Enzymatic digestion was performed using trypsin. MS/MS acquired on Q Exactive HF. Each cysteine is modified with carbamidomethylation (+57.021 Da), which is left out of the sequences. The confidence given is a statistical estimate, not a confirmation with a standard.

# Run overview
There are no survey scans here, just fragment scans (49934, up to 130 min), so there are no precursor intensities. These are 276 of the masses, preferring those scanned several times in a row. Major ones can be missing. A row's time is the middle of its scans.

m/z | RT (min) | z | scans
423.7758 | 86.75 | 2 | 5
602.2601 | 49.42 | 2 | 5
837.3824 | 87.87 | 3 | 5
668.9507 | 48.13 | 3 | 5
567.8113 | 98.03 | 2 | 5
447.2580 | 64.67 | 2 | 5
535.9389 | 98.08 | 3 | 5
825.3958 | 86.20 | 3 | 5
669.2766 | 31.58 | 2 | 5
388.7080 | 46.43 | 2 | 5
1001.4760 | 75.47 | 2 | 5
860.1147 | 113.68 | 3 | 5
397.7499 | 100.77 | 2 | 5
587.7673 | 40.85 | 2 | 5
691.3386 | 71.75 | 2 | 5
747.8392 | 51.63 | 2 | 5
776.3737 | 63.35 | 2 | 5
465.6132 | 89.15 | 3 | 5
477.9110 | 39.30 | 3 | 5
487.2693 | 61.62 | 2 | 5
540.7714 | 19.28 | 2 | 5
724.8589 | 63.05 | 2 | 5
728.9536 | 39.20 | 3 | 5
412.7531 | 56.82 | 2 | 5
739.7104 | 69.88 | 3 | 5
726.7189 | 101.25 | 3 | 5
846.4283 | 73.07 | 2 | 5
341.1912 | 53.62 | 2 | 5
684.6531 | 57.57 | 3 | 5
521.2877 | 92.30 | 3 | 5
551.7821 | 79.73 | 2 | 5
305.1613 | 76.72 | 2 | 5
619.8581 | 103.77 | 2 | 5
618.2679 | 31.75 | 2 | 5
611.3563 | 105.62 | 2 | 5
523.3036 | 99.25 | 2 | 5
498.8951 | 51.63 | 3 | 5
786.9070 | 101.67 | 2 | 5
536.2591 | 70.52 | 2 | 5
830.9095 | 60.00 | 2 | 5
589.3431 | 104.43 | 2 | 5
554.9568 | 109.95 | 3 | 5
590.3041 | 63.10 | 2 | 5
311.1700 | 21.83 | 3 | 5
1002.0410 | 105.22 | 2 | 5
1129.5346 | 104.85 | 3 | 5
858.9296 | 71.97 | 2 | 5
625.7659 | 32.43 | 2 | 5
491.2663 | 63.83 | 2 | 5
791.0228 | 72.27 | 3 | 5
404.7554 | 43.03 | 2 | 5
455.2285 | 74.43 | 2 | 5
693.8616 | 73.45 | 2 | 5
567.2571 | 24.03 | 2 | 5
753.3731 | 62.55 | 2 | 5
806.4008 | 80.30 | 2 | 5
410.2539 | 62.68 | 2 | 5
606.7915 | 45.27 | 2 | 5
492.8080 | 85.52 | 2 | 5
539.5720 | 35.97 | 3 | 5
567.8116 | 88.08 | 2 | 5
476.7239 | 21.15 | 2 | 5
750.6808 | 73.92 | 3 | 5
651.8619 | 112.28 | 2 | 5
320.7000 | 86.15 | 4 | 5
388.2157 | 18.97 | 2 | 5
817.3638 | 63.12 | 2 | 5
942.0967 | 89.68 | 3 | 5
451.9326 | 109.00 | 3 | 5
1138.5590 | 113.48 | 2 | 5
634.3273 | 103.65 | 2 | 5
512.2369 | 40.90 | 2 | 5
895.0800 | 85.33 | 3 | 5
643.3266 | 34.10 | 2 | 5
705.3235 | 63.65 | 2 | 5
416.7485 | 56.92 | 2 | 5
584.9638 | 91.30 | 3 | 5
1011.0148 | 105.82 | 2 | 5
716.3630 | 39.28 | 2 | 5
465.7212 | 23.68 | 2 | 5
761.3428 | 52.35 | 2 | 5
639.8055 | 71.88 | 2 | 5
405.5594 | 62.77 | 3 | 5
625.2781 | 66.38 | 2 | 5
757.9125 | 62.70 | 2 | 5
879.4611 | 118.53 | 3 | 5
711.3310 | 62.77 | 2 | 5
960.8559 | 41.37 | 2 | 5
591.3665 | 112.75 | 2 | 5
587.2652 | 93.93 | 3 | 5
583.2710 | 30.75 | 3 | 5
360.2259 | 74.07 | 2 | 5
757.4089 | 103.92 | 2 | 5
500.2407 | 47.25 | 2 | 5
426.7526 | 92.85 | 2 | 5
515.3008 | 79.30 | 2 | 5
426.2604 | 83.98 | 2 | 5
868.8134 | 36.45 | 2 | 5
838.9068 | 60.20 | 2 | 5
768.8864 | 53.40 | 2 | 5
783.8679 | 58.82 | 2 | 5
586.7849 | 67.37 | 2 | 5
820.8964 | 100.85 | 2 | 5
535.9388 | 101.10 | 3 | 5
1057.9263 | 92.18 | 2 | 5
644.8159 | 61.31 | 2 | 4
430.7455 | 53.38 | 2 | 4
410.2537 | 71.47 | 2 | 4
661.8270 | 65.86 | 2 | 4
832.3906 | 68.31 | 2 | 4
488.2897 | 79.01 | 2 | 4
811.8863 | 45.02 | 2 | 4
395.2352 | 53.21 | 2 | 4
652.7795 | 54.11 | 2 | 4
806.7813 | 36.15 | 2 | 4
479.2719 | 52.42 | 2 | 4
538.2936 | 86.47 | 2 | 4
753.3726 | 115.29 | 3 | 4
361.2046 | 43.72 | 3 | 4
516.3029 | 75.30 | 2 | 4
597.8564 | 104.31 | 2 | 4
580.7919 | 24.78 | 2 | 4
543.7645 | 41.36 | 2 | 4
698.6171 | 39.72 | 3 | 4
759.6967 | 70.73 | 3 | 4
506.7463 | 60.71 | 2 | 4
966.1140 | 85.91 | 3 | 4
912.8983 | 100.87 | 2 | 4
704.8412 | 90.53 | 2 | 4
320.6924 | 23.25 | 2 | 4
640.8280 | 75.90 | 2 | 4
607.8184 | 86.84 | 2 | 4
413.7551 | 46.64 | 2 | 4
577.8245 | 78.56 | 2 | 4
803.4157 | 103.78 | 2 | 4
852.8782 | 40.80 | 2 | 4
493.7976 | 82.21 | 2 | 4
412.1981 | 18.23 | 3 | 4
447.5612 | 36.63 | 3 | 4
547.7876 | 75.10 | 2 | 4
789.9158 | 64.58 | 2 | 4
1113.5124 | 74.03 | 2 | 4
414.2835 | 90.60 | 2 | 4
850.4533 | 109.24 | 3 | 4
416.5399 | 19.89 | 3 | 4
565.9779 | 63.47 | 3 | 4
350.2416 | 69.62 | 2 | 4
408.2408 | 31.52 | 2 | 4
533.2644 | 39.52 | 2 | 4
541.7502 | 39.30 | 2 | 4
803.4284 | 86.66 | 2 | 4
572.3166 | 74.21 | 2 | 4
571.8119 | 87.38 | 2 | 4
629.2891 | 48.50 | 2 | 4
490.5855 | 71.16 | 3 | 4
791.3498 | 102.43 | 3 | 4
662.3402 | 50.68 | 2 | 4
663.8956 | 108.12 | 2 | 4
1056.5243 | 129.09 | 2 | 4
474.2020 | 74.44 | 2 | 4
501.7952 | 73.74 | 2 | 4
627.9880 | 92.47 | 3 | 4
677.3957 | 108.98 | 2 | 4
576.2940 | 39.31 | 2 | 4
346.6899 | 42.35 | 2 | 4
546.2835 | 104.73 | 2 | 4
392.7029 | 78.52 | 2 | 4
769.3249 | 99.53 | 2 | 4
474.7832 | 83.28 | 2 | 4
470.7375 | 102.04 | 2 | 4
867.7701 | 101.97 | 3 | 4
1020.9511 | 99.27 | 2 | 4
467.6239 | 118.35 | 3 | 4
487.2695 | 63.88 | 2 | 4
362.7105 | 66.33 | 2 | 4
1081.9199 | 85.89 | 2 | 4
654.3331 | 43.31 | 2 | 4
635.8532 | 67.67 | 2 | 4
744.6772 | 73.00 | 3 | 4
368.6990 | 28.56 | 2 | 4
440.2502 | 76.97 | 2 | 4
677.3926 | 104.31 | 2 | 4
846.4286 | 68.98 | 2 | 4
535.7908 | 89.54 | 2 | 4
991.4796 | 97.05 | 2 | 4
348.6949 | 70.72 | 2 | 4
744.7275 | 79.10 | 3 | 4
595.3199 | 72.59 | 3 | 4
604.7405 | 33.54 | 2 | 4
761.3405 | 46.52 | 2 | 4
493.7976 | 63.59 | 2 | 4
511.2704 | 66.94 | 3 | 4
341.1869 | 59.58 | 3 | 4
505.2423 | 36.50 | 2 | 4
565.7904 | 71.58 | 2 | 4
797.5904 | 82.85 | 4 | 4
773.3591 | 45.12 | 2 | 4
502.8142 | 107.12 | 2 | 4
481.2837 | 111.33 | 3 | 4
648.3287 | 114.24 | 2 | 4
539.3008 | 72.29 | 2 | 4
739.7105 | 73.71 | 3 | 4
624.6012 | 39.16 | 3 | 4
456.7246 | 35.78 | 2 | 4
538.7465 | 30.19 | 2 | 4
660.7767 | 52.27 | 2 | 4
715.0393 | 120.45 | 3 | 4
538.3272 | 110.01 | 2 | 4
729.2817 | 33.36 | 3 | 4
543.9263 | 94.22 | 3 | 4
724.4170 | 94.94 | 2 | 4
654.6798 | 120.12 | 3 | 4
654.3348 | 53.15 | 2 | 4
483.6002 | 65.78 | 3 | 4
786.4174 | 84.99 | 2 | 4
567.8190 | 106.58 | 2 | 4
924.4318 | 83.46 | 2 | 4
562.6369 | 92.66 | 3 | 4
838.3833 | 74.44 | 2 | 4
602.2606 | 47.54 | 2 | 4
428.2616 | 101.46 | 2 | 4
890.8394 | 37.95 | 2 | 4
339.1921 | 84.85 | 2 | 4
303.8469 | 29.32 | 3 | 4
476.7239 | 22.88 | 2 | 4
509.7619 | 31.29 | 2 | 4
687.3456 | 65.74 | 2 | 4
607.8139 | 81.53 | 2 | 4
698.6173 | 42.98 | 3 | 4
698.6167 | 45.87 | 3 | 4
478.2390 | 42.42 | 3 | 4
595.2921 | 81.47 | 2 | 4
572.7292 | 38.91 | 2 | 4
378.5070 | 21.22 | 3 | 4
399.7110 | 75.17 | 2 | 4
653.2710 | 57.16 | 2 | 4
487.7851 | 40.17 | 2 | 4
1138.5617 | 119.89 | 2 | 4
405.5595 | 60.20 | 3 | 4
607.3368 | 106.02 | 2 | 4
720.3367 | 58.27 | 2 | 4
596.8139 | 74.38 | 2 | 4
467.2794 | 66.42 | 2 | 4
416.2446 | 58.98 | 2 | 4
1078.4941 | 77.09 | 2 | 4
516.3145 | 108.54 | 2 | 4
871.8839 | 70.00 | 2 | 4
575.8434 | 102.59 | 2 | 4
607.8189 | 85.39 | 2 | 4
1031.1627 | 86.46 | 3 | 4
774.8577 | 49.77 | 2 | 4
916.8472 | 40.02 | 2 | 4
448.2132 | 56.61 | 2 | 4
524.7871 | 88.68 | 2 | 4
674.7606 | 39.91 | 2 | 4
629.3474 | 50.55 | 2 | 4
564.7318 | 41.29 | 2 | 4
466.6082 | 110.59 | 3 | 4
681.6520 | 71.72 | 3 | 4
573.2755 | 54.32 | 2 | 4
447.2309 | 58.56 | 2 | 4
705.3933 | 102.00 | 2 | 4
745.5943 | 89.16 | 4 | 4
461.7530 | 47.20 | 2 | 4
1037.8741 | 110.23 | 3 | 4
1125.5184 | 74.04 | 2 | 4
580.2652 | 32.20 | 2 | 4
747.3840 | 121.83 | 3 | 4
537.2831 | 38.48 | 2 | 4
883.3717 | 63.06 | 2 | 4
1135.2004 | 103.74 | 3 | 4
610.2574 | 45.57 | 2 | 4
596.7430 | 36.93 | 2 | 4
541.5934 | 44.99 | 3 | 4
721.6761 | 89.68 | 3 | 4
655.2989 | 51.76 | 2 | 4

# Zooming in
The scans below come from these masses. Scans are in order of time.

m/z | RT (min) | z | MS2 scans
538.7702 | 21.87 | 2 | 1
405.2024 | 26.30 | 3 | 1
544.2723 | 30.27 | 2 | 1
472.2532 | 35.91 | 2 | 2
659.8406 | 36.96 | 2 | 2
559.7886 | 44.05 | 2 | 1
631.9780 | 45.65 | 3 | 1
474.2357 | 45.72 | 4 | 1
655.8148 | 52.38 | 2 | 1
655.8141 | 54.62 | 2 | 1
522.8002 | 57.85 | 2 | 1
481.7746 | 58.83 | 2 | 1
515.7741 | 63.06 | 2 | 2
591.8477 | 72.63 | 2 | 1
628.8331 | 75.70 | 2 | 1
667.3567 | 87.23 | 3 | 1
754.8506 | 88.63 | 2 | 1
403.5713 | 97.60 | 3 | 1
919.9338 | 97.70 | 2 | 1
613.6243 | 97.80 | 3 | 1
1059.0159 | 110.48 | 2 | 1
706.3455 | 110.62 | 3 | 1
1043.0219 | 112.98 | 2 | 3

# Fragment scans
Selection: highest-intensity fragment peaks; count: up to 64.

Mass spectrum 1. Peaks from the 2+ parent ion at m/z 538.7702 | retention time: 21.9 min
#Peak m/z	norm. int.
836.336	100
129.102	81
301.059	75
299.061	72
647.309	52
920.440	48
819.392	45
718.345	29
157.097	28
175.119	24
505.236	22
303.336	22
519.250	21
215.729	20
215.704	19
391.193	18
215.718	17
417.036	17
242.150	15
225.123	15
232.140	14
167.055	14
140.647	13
Best match: GVTTAQQSER
Confidence: high, 99%
Peak identities:
a2 129.102
b2 157.097
y1 175.119
y3 391.193
y4 519.250
y5 647.309
y6 718.345
y7 819.392
y8 920.440

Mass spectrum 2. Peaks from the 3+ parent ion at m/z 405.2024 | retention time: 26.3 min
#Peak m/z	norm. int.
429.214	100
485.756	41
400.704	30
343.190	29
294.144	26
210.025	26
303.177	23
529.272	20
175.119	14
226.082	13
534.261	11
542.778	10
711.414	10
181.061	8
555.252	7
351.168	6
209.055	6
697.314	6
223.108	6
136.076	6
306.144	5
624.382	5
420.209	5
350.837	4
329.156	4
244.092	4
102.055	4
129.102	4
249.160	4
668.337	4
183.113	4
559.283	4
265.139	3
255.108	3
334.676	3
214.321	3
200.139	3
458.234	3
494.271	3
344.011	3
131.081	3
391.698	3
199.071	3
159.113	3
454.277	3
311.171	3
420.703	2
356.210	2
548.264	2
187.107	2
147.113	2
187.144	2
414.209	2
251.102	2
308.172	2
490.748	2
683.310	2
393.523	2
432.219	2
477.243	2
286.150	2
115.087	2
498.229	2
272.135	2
Best match: ENLGDRPEQR
Confidence: high, 99%
Peak identities:
a1 102.055
y1 175.119
b2-H2O 226.082
b2 244.092
y4++ 265.139
internal-DR 272.135
y2-NH3 286.150
y2 303.177
internal-GDR 329.156
y5-NH3++ 334.676
y5++ 343.190
y6++ 400.704
y3-H2O 414.209
y7-H2O++ 420.209
y7-NH3++ 420.703
y7++ 429.214
y3 432.219
y8-NH3++ 477.243
y8++ 485.756
internal-DRPE 498.229
y4 529.272
y9-NH3++ 534.261
y9++ 542.778

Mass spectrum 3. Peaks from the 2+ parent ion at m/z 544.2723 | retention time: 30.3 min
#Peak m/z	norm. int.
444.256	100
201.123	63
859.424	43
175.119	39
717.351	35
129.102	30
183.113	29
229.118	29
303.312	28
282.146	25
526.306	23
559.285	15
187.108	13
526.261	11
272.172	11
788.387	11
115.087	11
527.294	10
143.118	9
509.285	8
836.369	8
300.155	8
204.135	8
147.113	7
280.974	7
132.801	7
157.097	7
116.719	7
Best match: EVAASADPATR
Confidence: high, 99%
Peak identities:
y1 175.119
a2 201.123
b2 229.118
b3-H2O 282.146
b3 300.155
y4 444.256
y5 559.285
y7 717.351
y8 788.387
y9 859.424

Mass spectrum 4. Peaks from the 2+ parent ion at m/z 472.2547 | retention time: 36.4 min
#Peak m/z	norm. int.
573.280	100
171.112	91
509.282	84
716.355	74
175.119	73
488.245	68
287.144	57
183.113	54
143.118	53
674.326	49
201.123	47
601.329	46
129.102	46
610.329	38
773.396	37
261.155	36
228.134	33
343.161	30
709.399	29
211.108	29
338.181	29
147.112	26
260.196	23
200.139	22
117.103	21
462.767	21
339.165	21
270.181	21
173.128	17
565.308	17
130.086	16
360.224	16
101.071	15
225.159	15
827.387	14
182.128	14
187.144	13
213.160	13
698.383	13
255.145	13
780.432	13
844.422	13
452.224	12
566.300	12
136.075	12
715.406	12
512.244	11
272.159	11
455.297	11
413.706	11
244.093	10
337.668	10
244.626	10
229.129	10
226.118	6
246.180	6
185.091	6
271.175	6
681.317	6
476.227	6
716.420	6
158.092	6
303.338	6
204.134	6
Best match: VAVTPGM[+15.9949]PR
Confidence: high, 99%
Peak identities:
a2 143.118
y1-NH3 158.092
b2 171.112
y1 175.119
y2-NH3 255.145
b3 270.181
internal-AVT 272.159
y5++ 287.144
y6++ 337.668
y4 476.227
y5-CH4SO 509.282
y5 573.280
y6-CH4SO 610.329
y6 674.326
y7-CH4SO 709.399
y7 773.396
y8-CH4SO 780.432

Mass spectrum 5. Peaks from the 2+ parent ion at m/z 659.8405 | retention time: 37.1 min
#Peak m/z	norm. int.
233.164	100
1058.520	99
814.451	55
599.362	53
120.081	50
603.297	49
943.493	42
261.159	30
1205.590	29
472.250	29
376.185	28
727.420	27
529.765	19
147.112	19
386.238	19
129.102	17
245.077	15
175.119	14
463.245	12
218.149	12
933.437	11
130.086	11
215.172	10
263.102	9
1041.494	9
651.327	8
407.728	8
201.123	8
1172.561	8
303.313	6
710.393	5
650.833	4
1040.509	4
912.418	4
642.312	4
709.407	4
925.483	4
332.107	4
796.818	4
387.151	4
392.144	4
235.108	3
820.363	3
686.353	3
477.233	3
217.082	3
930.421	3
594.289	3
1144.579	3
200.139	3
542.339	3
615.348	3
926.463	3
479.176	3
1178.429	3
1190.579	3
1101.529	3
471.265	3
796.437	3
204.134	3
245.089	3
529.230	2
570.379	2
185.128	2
Best match: IFN[+0.9840]ESQGRPAAK
Confidence: high, 99%
Peak identities:
imm F 120.081
y1-H2O 129.102
y1-NH3 130.086
y1 147.112
y2-H2O 200.139
y2-NH3 201.123
internal-ES 217.082
y2 218.149
a2 233.164
internal-FN[+0.9840]-CO 235.108
internal-N[+0.9840]E 245.077
b2 261.159
internal-FN[+0.9840] 263.102
internal-N[+0.9840]ES 332.107
b3 376.185
y4 386.238
internal-FN[+0.9840]E 392.144
y8++ 407.728
y9-H2O++ 463.245
y9++ 472.250
internal-FN[+0.9840]ES 479.176
y10++ 529.765
y5 542.339
y11-H2O++ 594.289
y6 599.362
y11++ 603.297
precursor-H2O++ 650.833
precursor-NH3++ 651.327
y7-NH3 710.393
y7 727.420
y8-H2O 796.437
y8 814.451
y9-H2O 925.483
y9-NH3 926.463
b8 933.437
y9 943.493
y10-H2O 1040.509
y10-NH3 1041.494
y10 1058.520
b10 1101.529
b11 1172.561
y11 1205.590

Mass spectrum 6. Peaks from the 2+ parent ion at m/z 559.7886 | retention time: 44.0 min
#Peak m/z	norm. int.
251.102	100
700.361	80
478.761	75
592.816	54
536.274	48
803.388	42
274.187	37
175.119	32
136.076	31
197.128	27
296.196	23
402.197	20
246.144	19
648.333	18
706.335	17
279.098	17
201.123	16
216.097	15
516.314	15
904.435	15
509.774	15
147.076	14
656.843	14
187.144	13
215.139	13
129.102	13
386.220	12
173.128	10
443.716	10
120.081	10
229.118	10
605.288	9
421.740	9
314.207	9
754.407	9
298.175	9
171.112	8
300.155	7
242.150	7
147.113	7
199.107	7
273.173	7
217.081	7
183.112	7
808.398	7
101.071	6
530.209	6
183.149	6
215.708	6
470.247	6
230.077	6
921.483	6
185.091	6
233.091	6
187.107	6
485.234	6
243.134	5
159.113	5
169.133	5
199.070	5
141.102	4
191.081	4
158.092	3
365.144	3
Best match: LTTPTTDDVR
Confidence: high, 99%
Peak identities:
y1-NH3 158.092
y1 175.119
a2 187.144
b2-H2O 197.128
b2 215.139
y2 274.187
b3-H2O 298.175
internal-TTP 300.155
y7++ 402.197
y8-H2O++ 443.716
internal-PTTDD 530.209
y5 605.288
y6 706.335
y7 803.388
y8 904.435

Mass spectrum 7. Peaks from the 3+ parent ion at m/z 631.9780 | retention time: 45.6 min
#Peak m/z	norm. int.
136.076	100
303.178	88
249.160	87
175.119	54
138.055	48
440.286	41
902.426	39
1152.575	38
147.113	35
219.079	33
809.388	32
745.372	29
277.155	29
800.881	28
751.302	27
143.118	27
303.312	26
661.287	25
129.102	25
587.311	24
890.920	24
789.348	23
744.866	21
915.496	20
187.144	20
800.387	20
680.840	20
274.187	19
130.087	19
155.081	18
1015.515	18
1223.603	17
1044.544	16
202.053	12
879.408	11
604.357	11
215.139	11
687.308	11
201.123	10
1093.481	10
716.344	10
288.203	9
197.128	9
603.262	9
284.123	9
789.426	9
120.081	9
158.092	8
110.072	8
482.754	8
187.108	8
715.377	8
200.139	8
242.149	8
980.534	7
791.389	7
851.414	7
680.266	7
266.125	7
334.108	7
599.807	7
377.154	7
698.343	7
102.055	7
Best match: LYEGAHAHILQNEDQR
Confidence: high, 99%
Peak identities:
imm E 102.055
imm H 110.072
imm Y 136.076
y1-NH3 158.092
y1 175.119
internal-LQ 242.149
a2 249.160
internal-GAH 266.125
b2 277.155
y2 303.178
y5 661.287
y11++ 680.840
y13++ 744.866
y13++ 13C 745.372
y6 789.348
y14-H2O++ 800.387
y14-NH3++ 800.881
y14++ 809.388
a8 851.414
b8 879.408
y15++ 890.920
y7 902.426
y8 1015.515
y9 1152.575
y10 1223.603

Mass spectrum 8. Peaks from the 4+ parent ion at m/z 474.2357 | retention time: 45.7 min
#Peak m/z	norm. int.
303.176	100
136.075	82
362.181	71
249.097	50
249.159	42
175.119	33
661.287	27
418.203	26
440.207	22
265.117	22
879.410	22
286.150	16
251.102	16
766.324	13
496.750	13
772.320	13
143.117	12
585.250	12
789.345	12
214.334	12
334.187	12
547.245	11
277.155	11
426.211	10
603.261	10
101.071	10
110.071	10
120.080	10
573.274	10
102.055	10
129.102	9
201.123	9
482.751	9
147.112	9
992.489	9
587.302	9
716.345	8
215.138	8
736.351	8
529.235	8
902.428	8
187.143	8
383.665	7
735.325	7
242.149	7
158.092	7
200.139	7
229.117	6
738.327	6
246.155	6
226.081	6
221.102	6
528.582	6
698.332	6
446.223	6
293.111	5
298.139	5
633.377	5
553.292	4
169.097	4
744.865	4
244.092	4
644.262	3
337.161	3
Same neutral mass as scan 7, at another charge and at about the same time. The peaks in common include scan 7's b2, b8, y1, y2, y5, y6, y7 and y13++.
Best match: LYEGAHAHILQNEDQR
Confidence: high, 99%
Peak identities:
imm Q 101.071
imm E 102.055
imm H 110.071
imm Y 136.075
y1-NH3 158.092
y1 175.119
internal-NE-H2O 226.081
internal-LQ 242.149
internal-NE 244.092
a2 249.159
y4-H2O++ 265.117
b2 277.155
y2-NH3 286.150
internal-YE 293.111
y2 303.176
internal-GAHA 337.161
y3 418.203
b8++ 440.207
b9++ 496.750
y4-H2O 529.235
y4 547.245
b10++ 553.292
y5-NH3 644.262
y5 661.287
y13-NH3++ 736.351
y13++ 744.865
y6-NH3 772.320
y6 789.345
b8 879.410
y7 902.428
b9 992.489

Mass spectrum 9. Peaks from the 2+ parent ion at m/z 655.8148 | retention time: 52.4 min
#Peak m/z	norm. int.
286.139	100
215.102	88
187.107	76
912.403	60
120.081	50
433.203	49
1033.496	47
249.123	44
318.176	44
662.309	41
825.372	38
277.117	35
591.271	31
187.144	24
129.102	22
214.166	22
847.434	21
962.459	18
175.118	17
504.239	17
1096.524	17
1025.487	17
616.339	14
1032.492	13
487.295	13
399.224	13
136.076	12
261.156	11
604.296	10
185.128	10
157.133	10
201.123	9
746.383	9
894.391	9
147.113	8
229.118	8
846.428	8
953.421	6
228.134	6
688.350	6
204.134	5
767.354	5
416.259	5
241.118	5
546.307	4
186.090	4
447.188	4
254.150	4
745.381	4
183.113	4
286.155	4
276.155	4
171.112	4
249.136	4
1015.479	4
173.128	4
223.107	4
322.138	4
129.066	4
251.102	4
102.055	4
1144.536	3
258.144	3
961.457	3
Best match: DVALSYASAN[+0.9840]GGGK
Confidence: high, 99%
Peak identities:
y1-H2O 129.102
imm Y 136.076
y1 147.113
internal-AL-CO 157.133
internal-VA 171.112
internal-LS-CO 173.128
internal-LS-H2O 183.113
internal-AL 185.128
a2 187.107
internal-LS 201.123
y2 204.134
b2 215.102
internal-SY-CO 223.107
internal-SY 251.102
a3 258.144
y3 261.156
b3 286.139
y4 318.176
internal-SYA 322.138
b4 399.224
y5 433.203
y6 504.239
y7 591.271
y8 662.309
y9 825.372
y10-H2O 894.391
y10 912.403
y11 1025.487
y12 1096.524

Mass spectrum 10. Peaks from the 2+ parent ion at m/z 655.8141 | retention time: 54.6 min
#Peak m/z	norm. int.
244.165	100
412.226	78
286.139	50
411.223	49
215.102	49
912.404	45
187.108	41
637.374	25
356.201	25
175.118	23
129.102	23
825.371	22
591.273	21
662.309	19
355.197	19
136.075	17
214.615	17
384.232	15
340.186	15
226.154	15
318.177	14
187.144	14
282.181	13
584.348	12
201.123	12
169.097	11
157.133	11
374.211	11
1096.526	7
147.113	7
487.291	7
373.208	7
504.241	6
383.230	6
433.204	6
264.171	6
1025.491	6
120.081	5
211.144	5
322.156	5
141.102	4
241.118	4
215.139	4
Same precursor as scan 9, but 2 min later. The peaks in common include that scan's y5, y6, y7, y8, y9, y10, y11 and y12.
Best match: DVALSYASAN[+0.9840]GGGK
Confidence: high, 99%
Peak identities:
y1-H2O 129.102
imm Y 136.075
y1 147.113
a2 187.108
b2 215.102
b3 286.139
y4 318.177
y5 433.204
y6 504.241
y7 591.273
y8 662.309
y9 825.371
y10 912.404
y11 1025.491
y12 1096.526

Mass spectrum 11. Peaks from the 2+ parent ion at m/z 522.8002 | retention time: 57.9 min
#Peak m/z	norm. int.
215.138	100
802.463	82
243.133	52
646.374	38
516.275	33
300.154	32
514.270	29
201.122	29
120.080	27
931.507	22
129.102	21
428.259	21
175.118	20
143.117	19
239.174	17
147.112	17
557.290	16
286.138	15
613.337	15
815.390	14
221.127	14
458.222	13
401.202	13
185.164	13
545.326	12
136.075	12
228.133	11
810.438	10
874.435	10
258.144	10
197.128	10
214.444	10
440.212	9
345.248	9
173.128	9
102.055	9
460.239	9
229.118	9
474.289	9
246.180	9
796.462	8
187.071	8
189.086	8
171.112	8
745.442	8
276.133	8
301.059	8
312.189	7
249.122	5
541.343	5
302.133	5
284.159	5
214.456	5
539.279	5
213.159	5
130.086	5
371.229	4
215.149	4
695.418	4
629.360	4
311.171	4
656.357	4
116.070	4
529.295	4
Best match: LEGVTAEVVK
Confidence: high, 99%
Peak identities:
imm E 102.055
y1-H2O 129.102
y1-NH3 130.086
y1 147.112
internal-VT-CO 173.128
internal-EG 187.071
internal-VT 201.122
a2 215.138
internal-EV 229.118
b2 243.133
y2 246.180
internal-GVT 258.144
internal-EGV 286.138
b3 300.154
internal-TAE 302.133
y3 345.248
internal-VTAE 401.202
y4 474.289
y5 545.326
y6 646.374
y7 745.442
y8 802.463
y9 931.507

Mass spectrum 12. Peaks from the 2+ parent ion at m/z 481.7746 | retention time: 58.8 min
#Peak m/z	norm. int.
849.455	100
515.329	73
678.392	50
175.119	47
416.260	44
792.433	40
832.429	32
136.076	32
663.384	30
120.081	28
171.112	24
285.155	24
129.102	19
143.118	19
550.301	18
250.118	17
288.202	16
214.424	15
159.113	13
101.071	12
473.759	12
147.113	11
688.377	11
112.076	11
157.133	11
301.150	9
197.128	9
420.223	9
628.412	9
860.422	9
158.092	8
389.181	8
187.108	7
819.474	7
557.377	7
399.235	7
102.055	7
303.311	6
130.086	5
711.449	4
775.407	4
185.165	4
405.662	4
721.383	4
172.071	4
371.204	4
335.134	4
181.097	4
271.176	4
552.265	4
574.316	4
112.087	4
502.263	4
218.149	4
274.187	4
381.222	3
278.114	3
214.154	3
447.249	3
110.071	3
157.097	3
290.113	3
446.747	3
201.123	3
Best match: LGNYVQIR
Confidence: high, 99%
Peak identities:
imm Q 101.071
imm R-NH3 112.087
imm Y 136.076
a2 143.118
y1-NH3 158.092
b2 171.112
internal-GN 172.071
y1 175.119
internal-NY-CO 250.118
y2-NH3 271.176
internal-NY 278.114
b3 285.155
y2 288.202
internal-GNY 335.134
y3-NH3 399.235
y3 416.260
y4 515.329
y5 678.392
y6-NH3 775.407
y6 792.433
y7-NH3 832.429
y7 849.455

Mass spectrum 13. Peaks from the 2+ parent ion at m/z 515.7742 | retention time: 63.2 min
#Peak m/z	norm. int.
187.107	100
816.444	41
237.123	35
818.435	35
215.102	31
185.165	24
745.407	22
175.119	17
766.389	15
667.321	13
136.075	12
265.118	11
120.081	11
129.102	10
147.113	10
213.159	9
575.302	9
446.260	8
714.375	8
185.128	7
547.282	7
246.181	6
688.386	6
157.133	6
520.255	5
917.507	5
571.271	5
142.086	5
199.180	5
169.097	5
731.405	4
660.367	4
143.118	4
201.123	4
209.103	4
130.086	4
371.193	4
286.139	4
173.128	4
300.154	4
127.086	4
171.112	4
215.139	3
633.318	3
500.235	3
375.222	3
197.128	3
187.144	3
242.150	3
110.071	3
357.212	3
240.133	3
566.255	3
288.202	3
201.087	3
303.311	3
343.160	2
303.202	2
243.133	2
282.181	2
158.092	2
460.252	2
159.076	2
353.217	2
Best match: DVAGLEAEVK
Confidence: high, 99%
Peak identities:
y1-H2O 129.102
y1-NH3 130.086
internal-VA-CO 143.118
y1 147.113
internal-VA 171.112
a2 187.107
internal-EA 201.087
b2 215.102
internal-LE-CO 215.139
internal-AGL 242.150
internal-LE 243.133
y2 246.181
b3 286.139
internal-GLE 300.154
b4 343.160
y3-H2O 357.212
internal-AGLE 371.193
y3 375.222
y4 446.260
y5 575.302
y6 688.386
y7 745.407
y8 816.444

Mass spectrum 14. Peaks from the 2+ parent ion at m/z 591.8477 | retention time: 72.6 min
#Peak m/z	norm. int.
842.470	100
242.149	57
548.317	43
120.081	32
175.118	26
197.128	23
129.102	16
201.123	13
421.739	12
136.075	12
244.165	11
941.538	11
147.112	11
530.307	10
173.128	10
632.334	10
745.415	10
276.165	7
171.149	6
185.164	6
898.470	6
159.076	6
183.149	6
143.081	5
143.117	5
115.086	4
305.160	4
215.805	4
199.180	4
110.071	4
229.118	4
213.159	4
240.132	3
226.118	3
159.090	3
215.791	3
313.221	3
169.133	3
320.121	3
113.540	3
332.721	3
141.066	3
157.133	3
Best match: AAVVPLETAGVR
Confidence: high, 98%
Peak identities:
a2 115.086
b2 143.081
internal-VP-CO 169.133
y1 175.118
internal-VP 197.128
b3 242.149
y8++ 421.739
y6 632.334
y7 745.415
y8 842.470
y9 941.538

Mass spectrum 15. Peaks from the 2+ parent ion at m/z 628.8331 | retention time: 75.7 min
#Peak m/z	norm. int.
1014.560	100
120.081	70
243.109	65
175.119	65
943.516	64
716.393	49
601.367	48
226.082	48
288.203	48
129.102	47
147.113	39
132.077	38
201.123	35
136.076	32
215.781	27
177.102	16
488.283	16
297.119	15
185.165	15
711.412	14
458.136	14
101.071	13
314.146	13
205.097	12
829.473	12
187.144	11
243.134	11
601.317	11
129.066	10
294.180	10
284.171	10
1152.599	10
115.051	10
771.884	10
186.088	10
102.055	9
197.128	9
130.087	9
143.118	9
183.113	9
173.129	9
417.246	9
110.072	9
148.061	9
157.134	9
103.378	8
Best match: NQANLDIAEIR
Confidence: fairly high, 95%
Peak identities:
imm Q 101.071
imm E 102.055
y1 175.119
internal-AN 186.088
b2-NH3 226.082
b2 243.109
internal-EI 243.134
y2 288.203
b3-NH3 297.119
b3 314.146
y3 417.246
y4 488.283
y5 601.367
y6 716.393
y7 829.473
y8 943.516
y9 1014.560

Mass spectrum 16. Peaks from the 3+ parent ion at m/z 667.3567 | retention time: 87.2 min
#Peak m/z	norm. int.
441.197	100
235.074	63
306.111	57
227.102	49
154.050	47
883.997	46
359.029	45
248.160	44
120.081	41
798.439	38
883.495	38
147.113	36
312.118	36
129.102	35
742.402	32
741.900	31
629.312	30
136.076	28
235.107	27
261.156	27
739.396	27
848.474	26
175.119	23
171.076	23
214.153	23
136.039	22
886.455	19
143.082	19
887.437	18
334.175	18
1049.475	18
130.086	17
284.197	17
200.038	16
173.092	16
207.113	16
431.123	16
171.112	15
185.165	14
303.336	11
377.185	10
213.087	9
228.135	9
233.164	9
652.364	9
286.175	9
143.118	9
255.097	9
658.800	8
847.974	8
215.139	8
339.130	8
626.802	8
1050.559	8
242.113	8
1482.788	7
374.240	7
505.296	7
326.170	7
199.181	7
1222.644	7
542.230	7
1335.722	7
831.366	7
Best match: SM[+15.9949]AVIFIEQRPVTTYTK
Confidence: high, 99%
Peak identities:
imm F 120.081
y1-H2O 129.102
y1-NH3 130.086
imm Y 136.076
y1 147.113
b2-CH4SO 171.076
b2 235.074
b3-CH4SO 242.113
y2 248.160
internal-AVI 284.197
b3 306.111
y12++ 741.900
y12++ 13C 742.402
y13++ 798.439
y14++ 847.974
y15++ 883.495
y15++ 13C 883.997
y10 1222.644
y11 1335.722
y12 1482.788

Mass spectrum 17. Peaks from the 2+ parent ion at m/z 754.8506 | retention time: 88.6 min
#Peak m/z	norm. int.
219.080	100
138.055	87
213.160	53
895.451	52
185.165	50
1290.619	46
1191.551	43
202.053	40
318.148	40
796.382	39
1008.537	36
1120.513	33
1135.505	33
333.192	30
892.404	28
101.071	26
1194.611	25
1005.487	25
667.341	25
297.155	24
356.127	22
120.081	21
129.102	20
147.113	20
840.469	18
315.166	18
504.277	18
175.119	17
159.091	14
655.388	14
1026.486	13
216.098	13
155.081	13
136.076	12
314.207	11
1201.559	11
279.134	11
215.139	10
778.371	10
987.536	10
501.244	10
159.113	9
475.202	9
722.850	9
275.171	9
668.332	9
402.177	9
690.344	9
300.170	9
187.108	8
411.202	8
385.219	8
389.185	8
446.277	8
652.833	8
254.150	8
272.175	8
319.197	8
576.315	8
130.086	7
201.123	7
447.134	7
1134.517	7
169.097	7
Best match: AM[+15.9949]VADLSDDEIWK
Confidence: high, 99%
Peak identities:
y1-H2O 129.102
y1-NH3 130.086
y1 147.113
b2-CH4SO 155.081
imm W 159.091
b2 219.080
b3-CH4SO 254.150
b3 318.148
y2 333.192
b4 389.185
y3 446.277
internal-SDDE 447.134
y5 690.344
precursor-CH4SO++ 722.850
y7 892.404
y8 1005.487
y9 1120.513
y10 1191.551
y11 1290.619

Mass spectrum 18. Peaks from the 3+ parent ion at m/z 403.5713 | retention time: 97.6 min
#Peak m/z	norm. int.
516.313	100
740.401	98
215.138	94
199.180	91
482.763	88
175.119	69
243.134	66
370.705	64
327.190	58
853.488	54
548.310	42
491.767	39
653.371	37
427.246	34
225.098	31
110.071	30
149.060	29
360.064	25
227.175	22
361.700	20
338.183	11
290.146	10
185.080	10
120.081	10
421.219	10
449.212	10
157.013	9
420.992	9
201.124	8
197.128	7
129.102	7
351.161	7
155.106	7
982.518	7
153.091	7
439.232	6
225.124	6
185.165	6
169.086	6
Best match: ILELSHLLDR
Confidence: high, 99%
Peak identities:
imm H 110.071
y1 175.119
a2 199.180
internal-LS 201.124
internal-LE-CO 215.138
internal-SH 225.098
internal-LE-H2O 225.124
b2 227.175
internal-LE 243.134
y2 290.146
y5++ 327.190
internal-LSH 338.183
y6-H2O++ 361.700
y6++ 370.705
y7++ 427.246
y8-H2O++ 482.763
y8++ 491.767
y4 516.313
y9++ 548.310
y5 653.371
y6 740.401
y7 853.488

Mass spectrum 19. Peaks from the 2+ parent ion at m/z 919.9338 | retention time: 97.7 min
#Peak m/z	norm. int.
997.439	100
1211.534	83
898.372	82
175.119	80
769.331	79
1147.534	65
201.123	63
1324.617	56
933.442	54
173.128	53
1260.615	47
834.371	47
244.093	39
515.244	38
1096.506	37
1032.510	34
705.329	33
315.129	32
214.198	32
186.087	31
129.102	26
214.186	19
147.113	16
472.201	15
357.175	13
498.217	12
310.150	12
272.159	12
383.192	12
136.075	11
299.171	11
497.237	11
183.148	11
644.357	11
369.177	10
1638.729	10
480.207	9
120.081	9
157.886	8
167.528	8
Best match: SLANELDVVEGM[+15.9949]QFDR
Confidence: high, 99%
Peak identities:
imm F 120.081
a2 173.128
y1 175.119
internal-AN 186.087
b2 201.123
internal-NE 244.093
b3 272.159
internal-LAN 299.171
internal-ANE 315.129
internal-NEL 357.175
b4-NH3 369.177
internal-NELD 472.201
b5-H2O 497.237
b5-NH3 498.217
b5 515.244
y6-CH4SO 705.329
y6 769.331
y7-CH4SO 834.371
y7 898.372
y8-CH4SO 933.442
y8 997.439
y9-CH4SO 1032.510
y9 1096.506
y10-CH4SO 1147.534
y10 1211.534
y11-CH4SO 1260.615
y11 1324.617
y14 1638.729

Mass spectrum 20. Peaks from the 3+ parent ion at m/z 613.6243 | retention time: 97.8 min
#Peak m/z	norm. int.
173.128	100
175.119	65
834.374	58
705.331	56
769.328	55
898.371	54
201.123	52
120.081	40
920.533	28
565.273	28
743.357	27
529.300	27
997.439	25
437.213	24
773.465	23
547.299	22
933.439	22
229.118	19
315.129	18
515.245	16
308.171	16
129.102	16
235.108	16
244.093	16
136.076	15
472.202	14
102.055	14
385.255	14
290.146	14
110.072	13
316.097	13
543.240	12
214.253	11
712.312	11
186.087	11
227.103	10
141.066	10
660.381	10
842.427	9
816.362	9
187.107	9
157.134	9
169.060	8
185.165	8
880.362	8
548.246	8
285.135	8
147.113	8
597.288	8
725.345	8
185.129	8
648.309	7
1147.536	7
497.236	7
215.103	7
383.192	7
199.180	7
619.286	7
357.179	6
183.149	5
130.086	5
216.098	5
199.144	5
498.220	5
The same neutral mass as scan 19, in a different charge state and at about the same time. Shared peaks include that scan's b2, b5, y1, y6, y7 and y8.
Best match: SLANELDVVEGM[+15.9949]QFDR
Confidence: high, 99%
Peak identities:
imm E 102.055
imm F 120.081
internal-LA-CO 157.134
a2 173.128
y1 175.119
internal-LA 185.129
internal-AN 186.087
internal-DV-CO 187.107
internal-VV 199.144
b2 201.123
internal-DV 215.103
internal-NE-CO 216.098
internal-LD 229.118
internal-NE 244.093
y2 290.146
internal-ANE 315.129
internal-NEL 357.179
y3 437.213
internal-NELD 472.202
b5-H2O 497.236
b5-NH3 498.220
b5 515.245
y4-NH3 548.246
y4 565.273
y5-CH4SO 648.309
y6-CH4SO 705.331
y5 712.312
b7-H2O 725.345
b7 743.357
y6 769.328
y7-CH4SO 834.374
b8 842.427
y7-H2O 880.362
y7 898.371
y8-CH4SO 933.439
y8 997.439
y10-CH4SO 1147.536

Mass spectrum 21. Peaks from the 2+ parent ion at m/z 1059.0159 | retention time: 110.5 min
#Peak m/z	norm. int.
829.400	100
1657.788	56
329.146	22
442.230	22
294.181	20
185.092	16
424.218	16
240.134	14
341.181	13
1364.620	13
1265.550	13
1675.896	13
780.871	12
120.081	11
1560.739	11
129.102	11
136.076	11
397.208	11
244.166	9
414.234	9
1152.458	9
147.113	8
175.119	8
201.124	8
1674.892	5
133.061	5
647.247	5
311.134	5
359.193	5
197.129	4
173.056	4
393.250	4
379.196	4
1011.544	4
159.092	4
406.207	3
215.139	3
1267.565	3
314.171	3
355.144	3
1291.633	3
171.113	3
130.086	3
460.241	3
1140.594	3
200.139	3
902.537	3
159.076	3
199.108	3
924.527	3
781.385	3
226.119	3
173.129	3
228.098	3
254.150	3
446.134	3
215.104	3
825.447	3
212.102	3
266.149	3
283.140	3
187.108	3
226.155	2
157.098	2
Best match: GSLTTPPCYESVTW[+31.9898]IVFK
Confidence: fairly high, 85%
Peak identities:
imm F 120.081
y1-H2O 129.102
y1-NH3 130.086
imm Y 136.076
y1 147.113
imm W 159.092
internal-TP-CO 171.113
internal-SL-CO 173.129
internal-SV 187.108
internal-LT-H2O 197.129
internal-TP 199.108
internal-SL 201.124
internal-LT 215.139
b3-H2O 240.134
y2 294.181
b4-H2O 341.181
internal-PPC 355.144
b4 359.193
y3 393.250
internal-TTPP 397.208
b5-H2O 442.230
b5 460.241
internal-PPCYE 647.247
y12++ 780.871
y6 825.447
y13++ 829.400
y7 924.527
y8 1011.544
y9 1140.594
y12 1560.739
y13 1657.788

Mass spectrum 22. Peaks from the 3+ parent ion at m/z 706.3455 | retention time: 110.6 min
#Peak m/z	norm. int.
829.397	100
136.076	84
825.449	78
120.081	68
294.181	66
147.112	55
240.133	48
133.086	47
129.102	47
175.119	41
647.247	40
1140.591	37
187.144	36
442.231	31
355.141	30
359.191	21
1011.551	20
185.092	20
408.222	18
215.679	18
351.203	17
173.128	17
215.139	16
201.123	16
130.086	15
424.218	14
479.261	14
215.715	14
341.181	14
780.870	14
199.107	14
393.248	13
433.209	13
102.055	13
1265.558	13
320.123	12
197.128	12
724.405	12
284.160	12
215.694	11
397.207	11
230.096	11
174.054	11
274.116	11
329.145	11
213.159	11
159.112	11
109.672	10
Same neutral mass as scan 21, at another charge and at about the same time. Shared peaks include scan 21's y1, y2, y3, y6, y8, y9, y12++ and y13++.
Best match: GSLTTPPCYESVTW[+31.9898]IVFK
Confidence: fairly high, 85%
Peak identities:
imm E 102.055
imm F 120.081
y1-H2O 129.102
y1-NH3 130.086
imm Y 136.076
y1 147.112
internal-SL-CO 173.128
internal-LT-CO 187.144
y3++ 197.128
internal-TP 199.107
internal-SL 201.123
internal-IV 213.159
internal-LT 215.139
b3-H2O 240.133
y2 294.181
internal-TW[+31.9898] 320.123
b4-H2O 341.181
internal-PPC 355.141
b4 359.191
y3 393.248
internal-TTPP 397.207
internal-TW[+31.9898]I 433.209
b5-H2O 442.231
internal-PPCYE 647.247
y5 724.405
y12++ 780.870
y6 825.449
y13++ 829.397
y8 1011.551
y9 1140.591

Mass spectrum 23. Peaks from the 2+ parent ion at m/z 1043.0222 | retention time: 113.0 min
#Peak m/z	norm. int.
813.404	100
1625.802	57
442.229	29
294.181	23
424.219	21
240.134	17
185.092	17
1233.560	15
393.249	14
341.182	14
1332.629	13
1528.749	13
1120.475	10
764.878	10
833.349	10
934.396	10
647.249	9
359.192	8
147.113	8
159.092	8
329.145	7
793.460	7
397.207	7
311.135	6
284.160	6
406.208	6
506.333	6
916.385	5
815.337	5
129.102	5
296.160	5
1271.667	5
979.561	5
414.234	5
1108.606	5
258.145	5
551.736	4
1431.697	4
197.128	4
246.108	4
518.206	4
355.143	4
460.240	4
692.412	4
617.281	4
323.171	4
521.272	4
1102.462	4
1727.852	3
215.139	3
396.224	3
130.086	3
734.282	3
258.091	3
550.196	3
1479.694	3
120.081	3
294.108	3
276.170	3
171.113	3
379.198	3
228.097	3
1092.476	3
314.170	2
Compared with scan 22, this peptide measures about 31.98 Da lighter. The peaks in common include that scan's b4, y1, y2 and y3. Moved by the same mass, divided by the ion's charge: scan 22's y5 to 692.412, y6 to 793.460, y8 to 979.561, y9 to 1108.606, y12++ to 764.878.
Best match: GSLTTPPCYESVTWIVFK
Confidence: high, 99%
Peak identities:
imm F 120.081
y1-H2O 129.102
y1-NH3 130.086
y1 147.113
imm W 159.092
internal-LT-H2O 197.128
internal-LT 215.139
b3-H2O 240.134
internal-PC 258.091
b3 258.145
y2-H2O 276.170
y2 294.181
internal-TPP 296.160
b4-H2O 341.182
internal-PPC 355.143
b4 359.192
y3 393.249
internal-TTPP 397.207
b5-H2O 442.229
b5 460.240
y4 506.333
internal-PPCY 518.206
internal-PCYE 550.196
internal-PPCYE 647.249
y5 692.412
internal-PPCYES 734.282
y12++ 764.878
y6 793.460
y13++ 813.404
y8 979.561
y9 1108.606
y10 1271.667
y11 1431.697
y12 1528.749
y13 1625.802

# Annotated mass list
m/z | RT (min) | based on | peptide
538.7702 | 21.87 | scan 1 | GVTTAQQSER
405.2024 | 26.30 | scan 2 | ENLGDRPEQR
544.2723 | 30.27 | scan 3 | EVAASADPATR
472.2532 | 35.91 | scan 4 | VAVTPGM[+15.9949]PR
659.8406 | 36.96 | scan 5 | IFN[+0.9840]ESQGRPAAK
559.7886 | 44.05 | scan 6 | LTTPTTDDVR
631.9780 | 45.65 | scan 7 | LYEGAHAHILQNEDQR
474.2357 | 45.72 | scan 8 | LYEGAHAHILQNEDQR
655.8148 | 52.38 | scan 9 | DVALSYASAN[+0.9840]GGGK
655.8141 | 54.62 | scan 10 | DVALSYASAN[+0.9840]GGGK
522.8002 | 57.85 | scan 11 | LEGVTAEVVK
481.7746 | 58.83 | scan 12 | LGNYVQIR
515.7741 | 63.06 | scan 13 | DVAGLEAEVK
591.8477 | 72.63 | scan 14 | AAVVPLETAGVR
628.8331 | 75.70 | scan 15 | NQANLDIAEIR
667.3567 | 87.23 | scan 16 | SM[+15.9949]AVIFIEQRPVTTYTK
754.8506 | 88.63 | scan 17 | AM[+15.9949]VADLSDDEIWK
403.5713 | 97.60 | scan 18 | ILELSHLLDR
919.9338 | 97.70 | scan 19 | SLANELDVVEGM[+15.9949]QFDR
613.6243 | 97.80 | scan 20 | SLANELDVVEGM[+15.9949]QFDR
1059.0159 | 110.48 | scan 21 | GSLTTPPCYESVTW[+31.9898]IVFK
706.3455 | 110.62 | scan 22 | GSLTTPPCYESVTW[+31.9898]IVFK
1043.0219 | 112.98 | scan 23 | GSLTTPPCYESVTWIVFK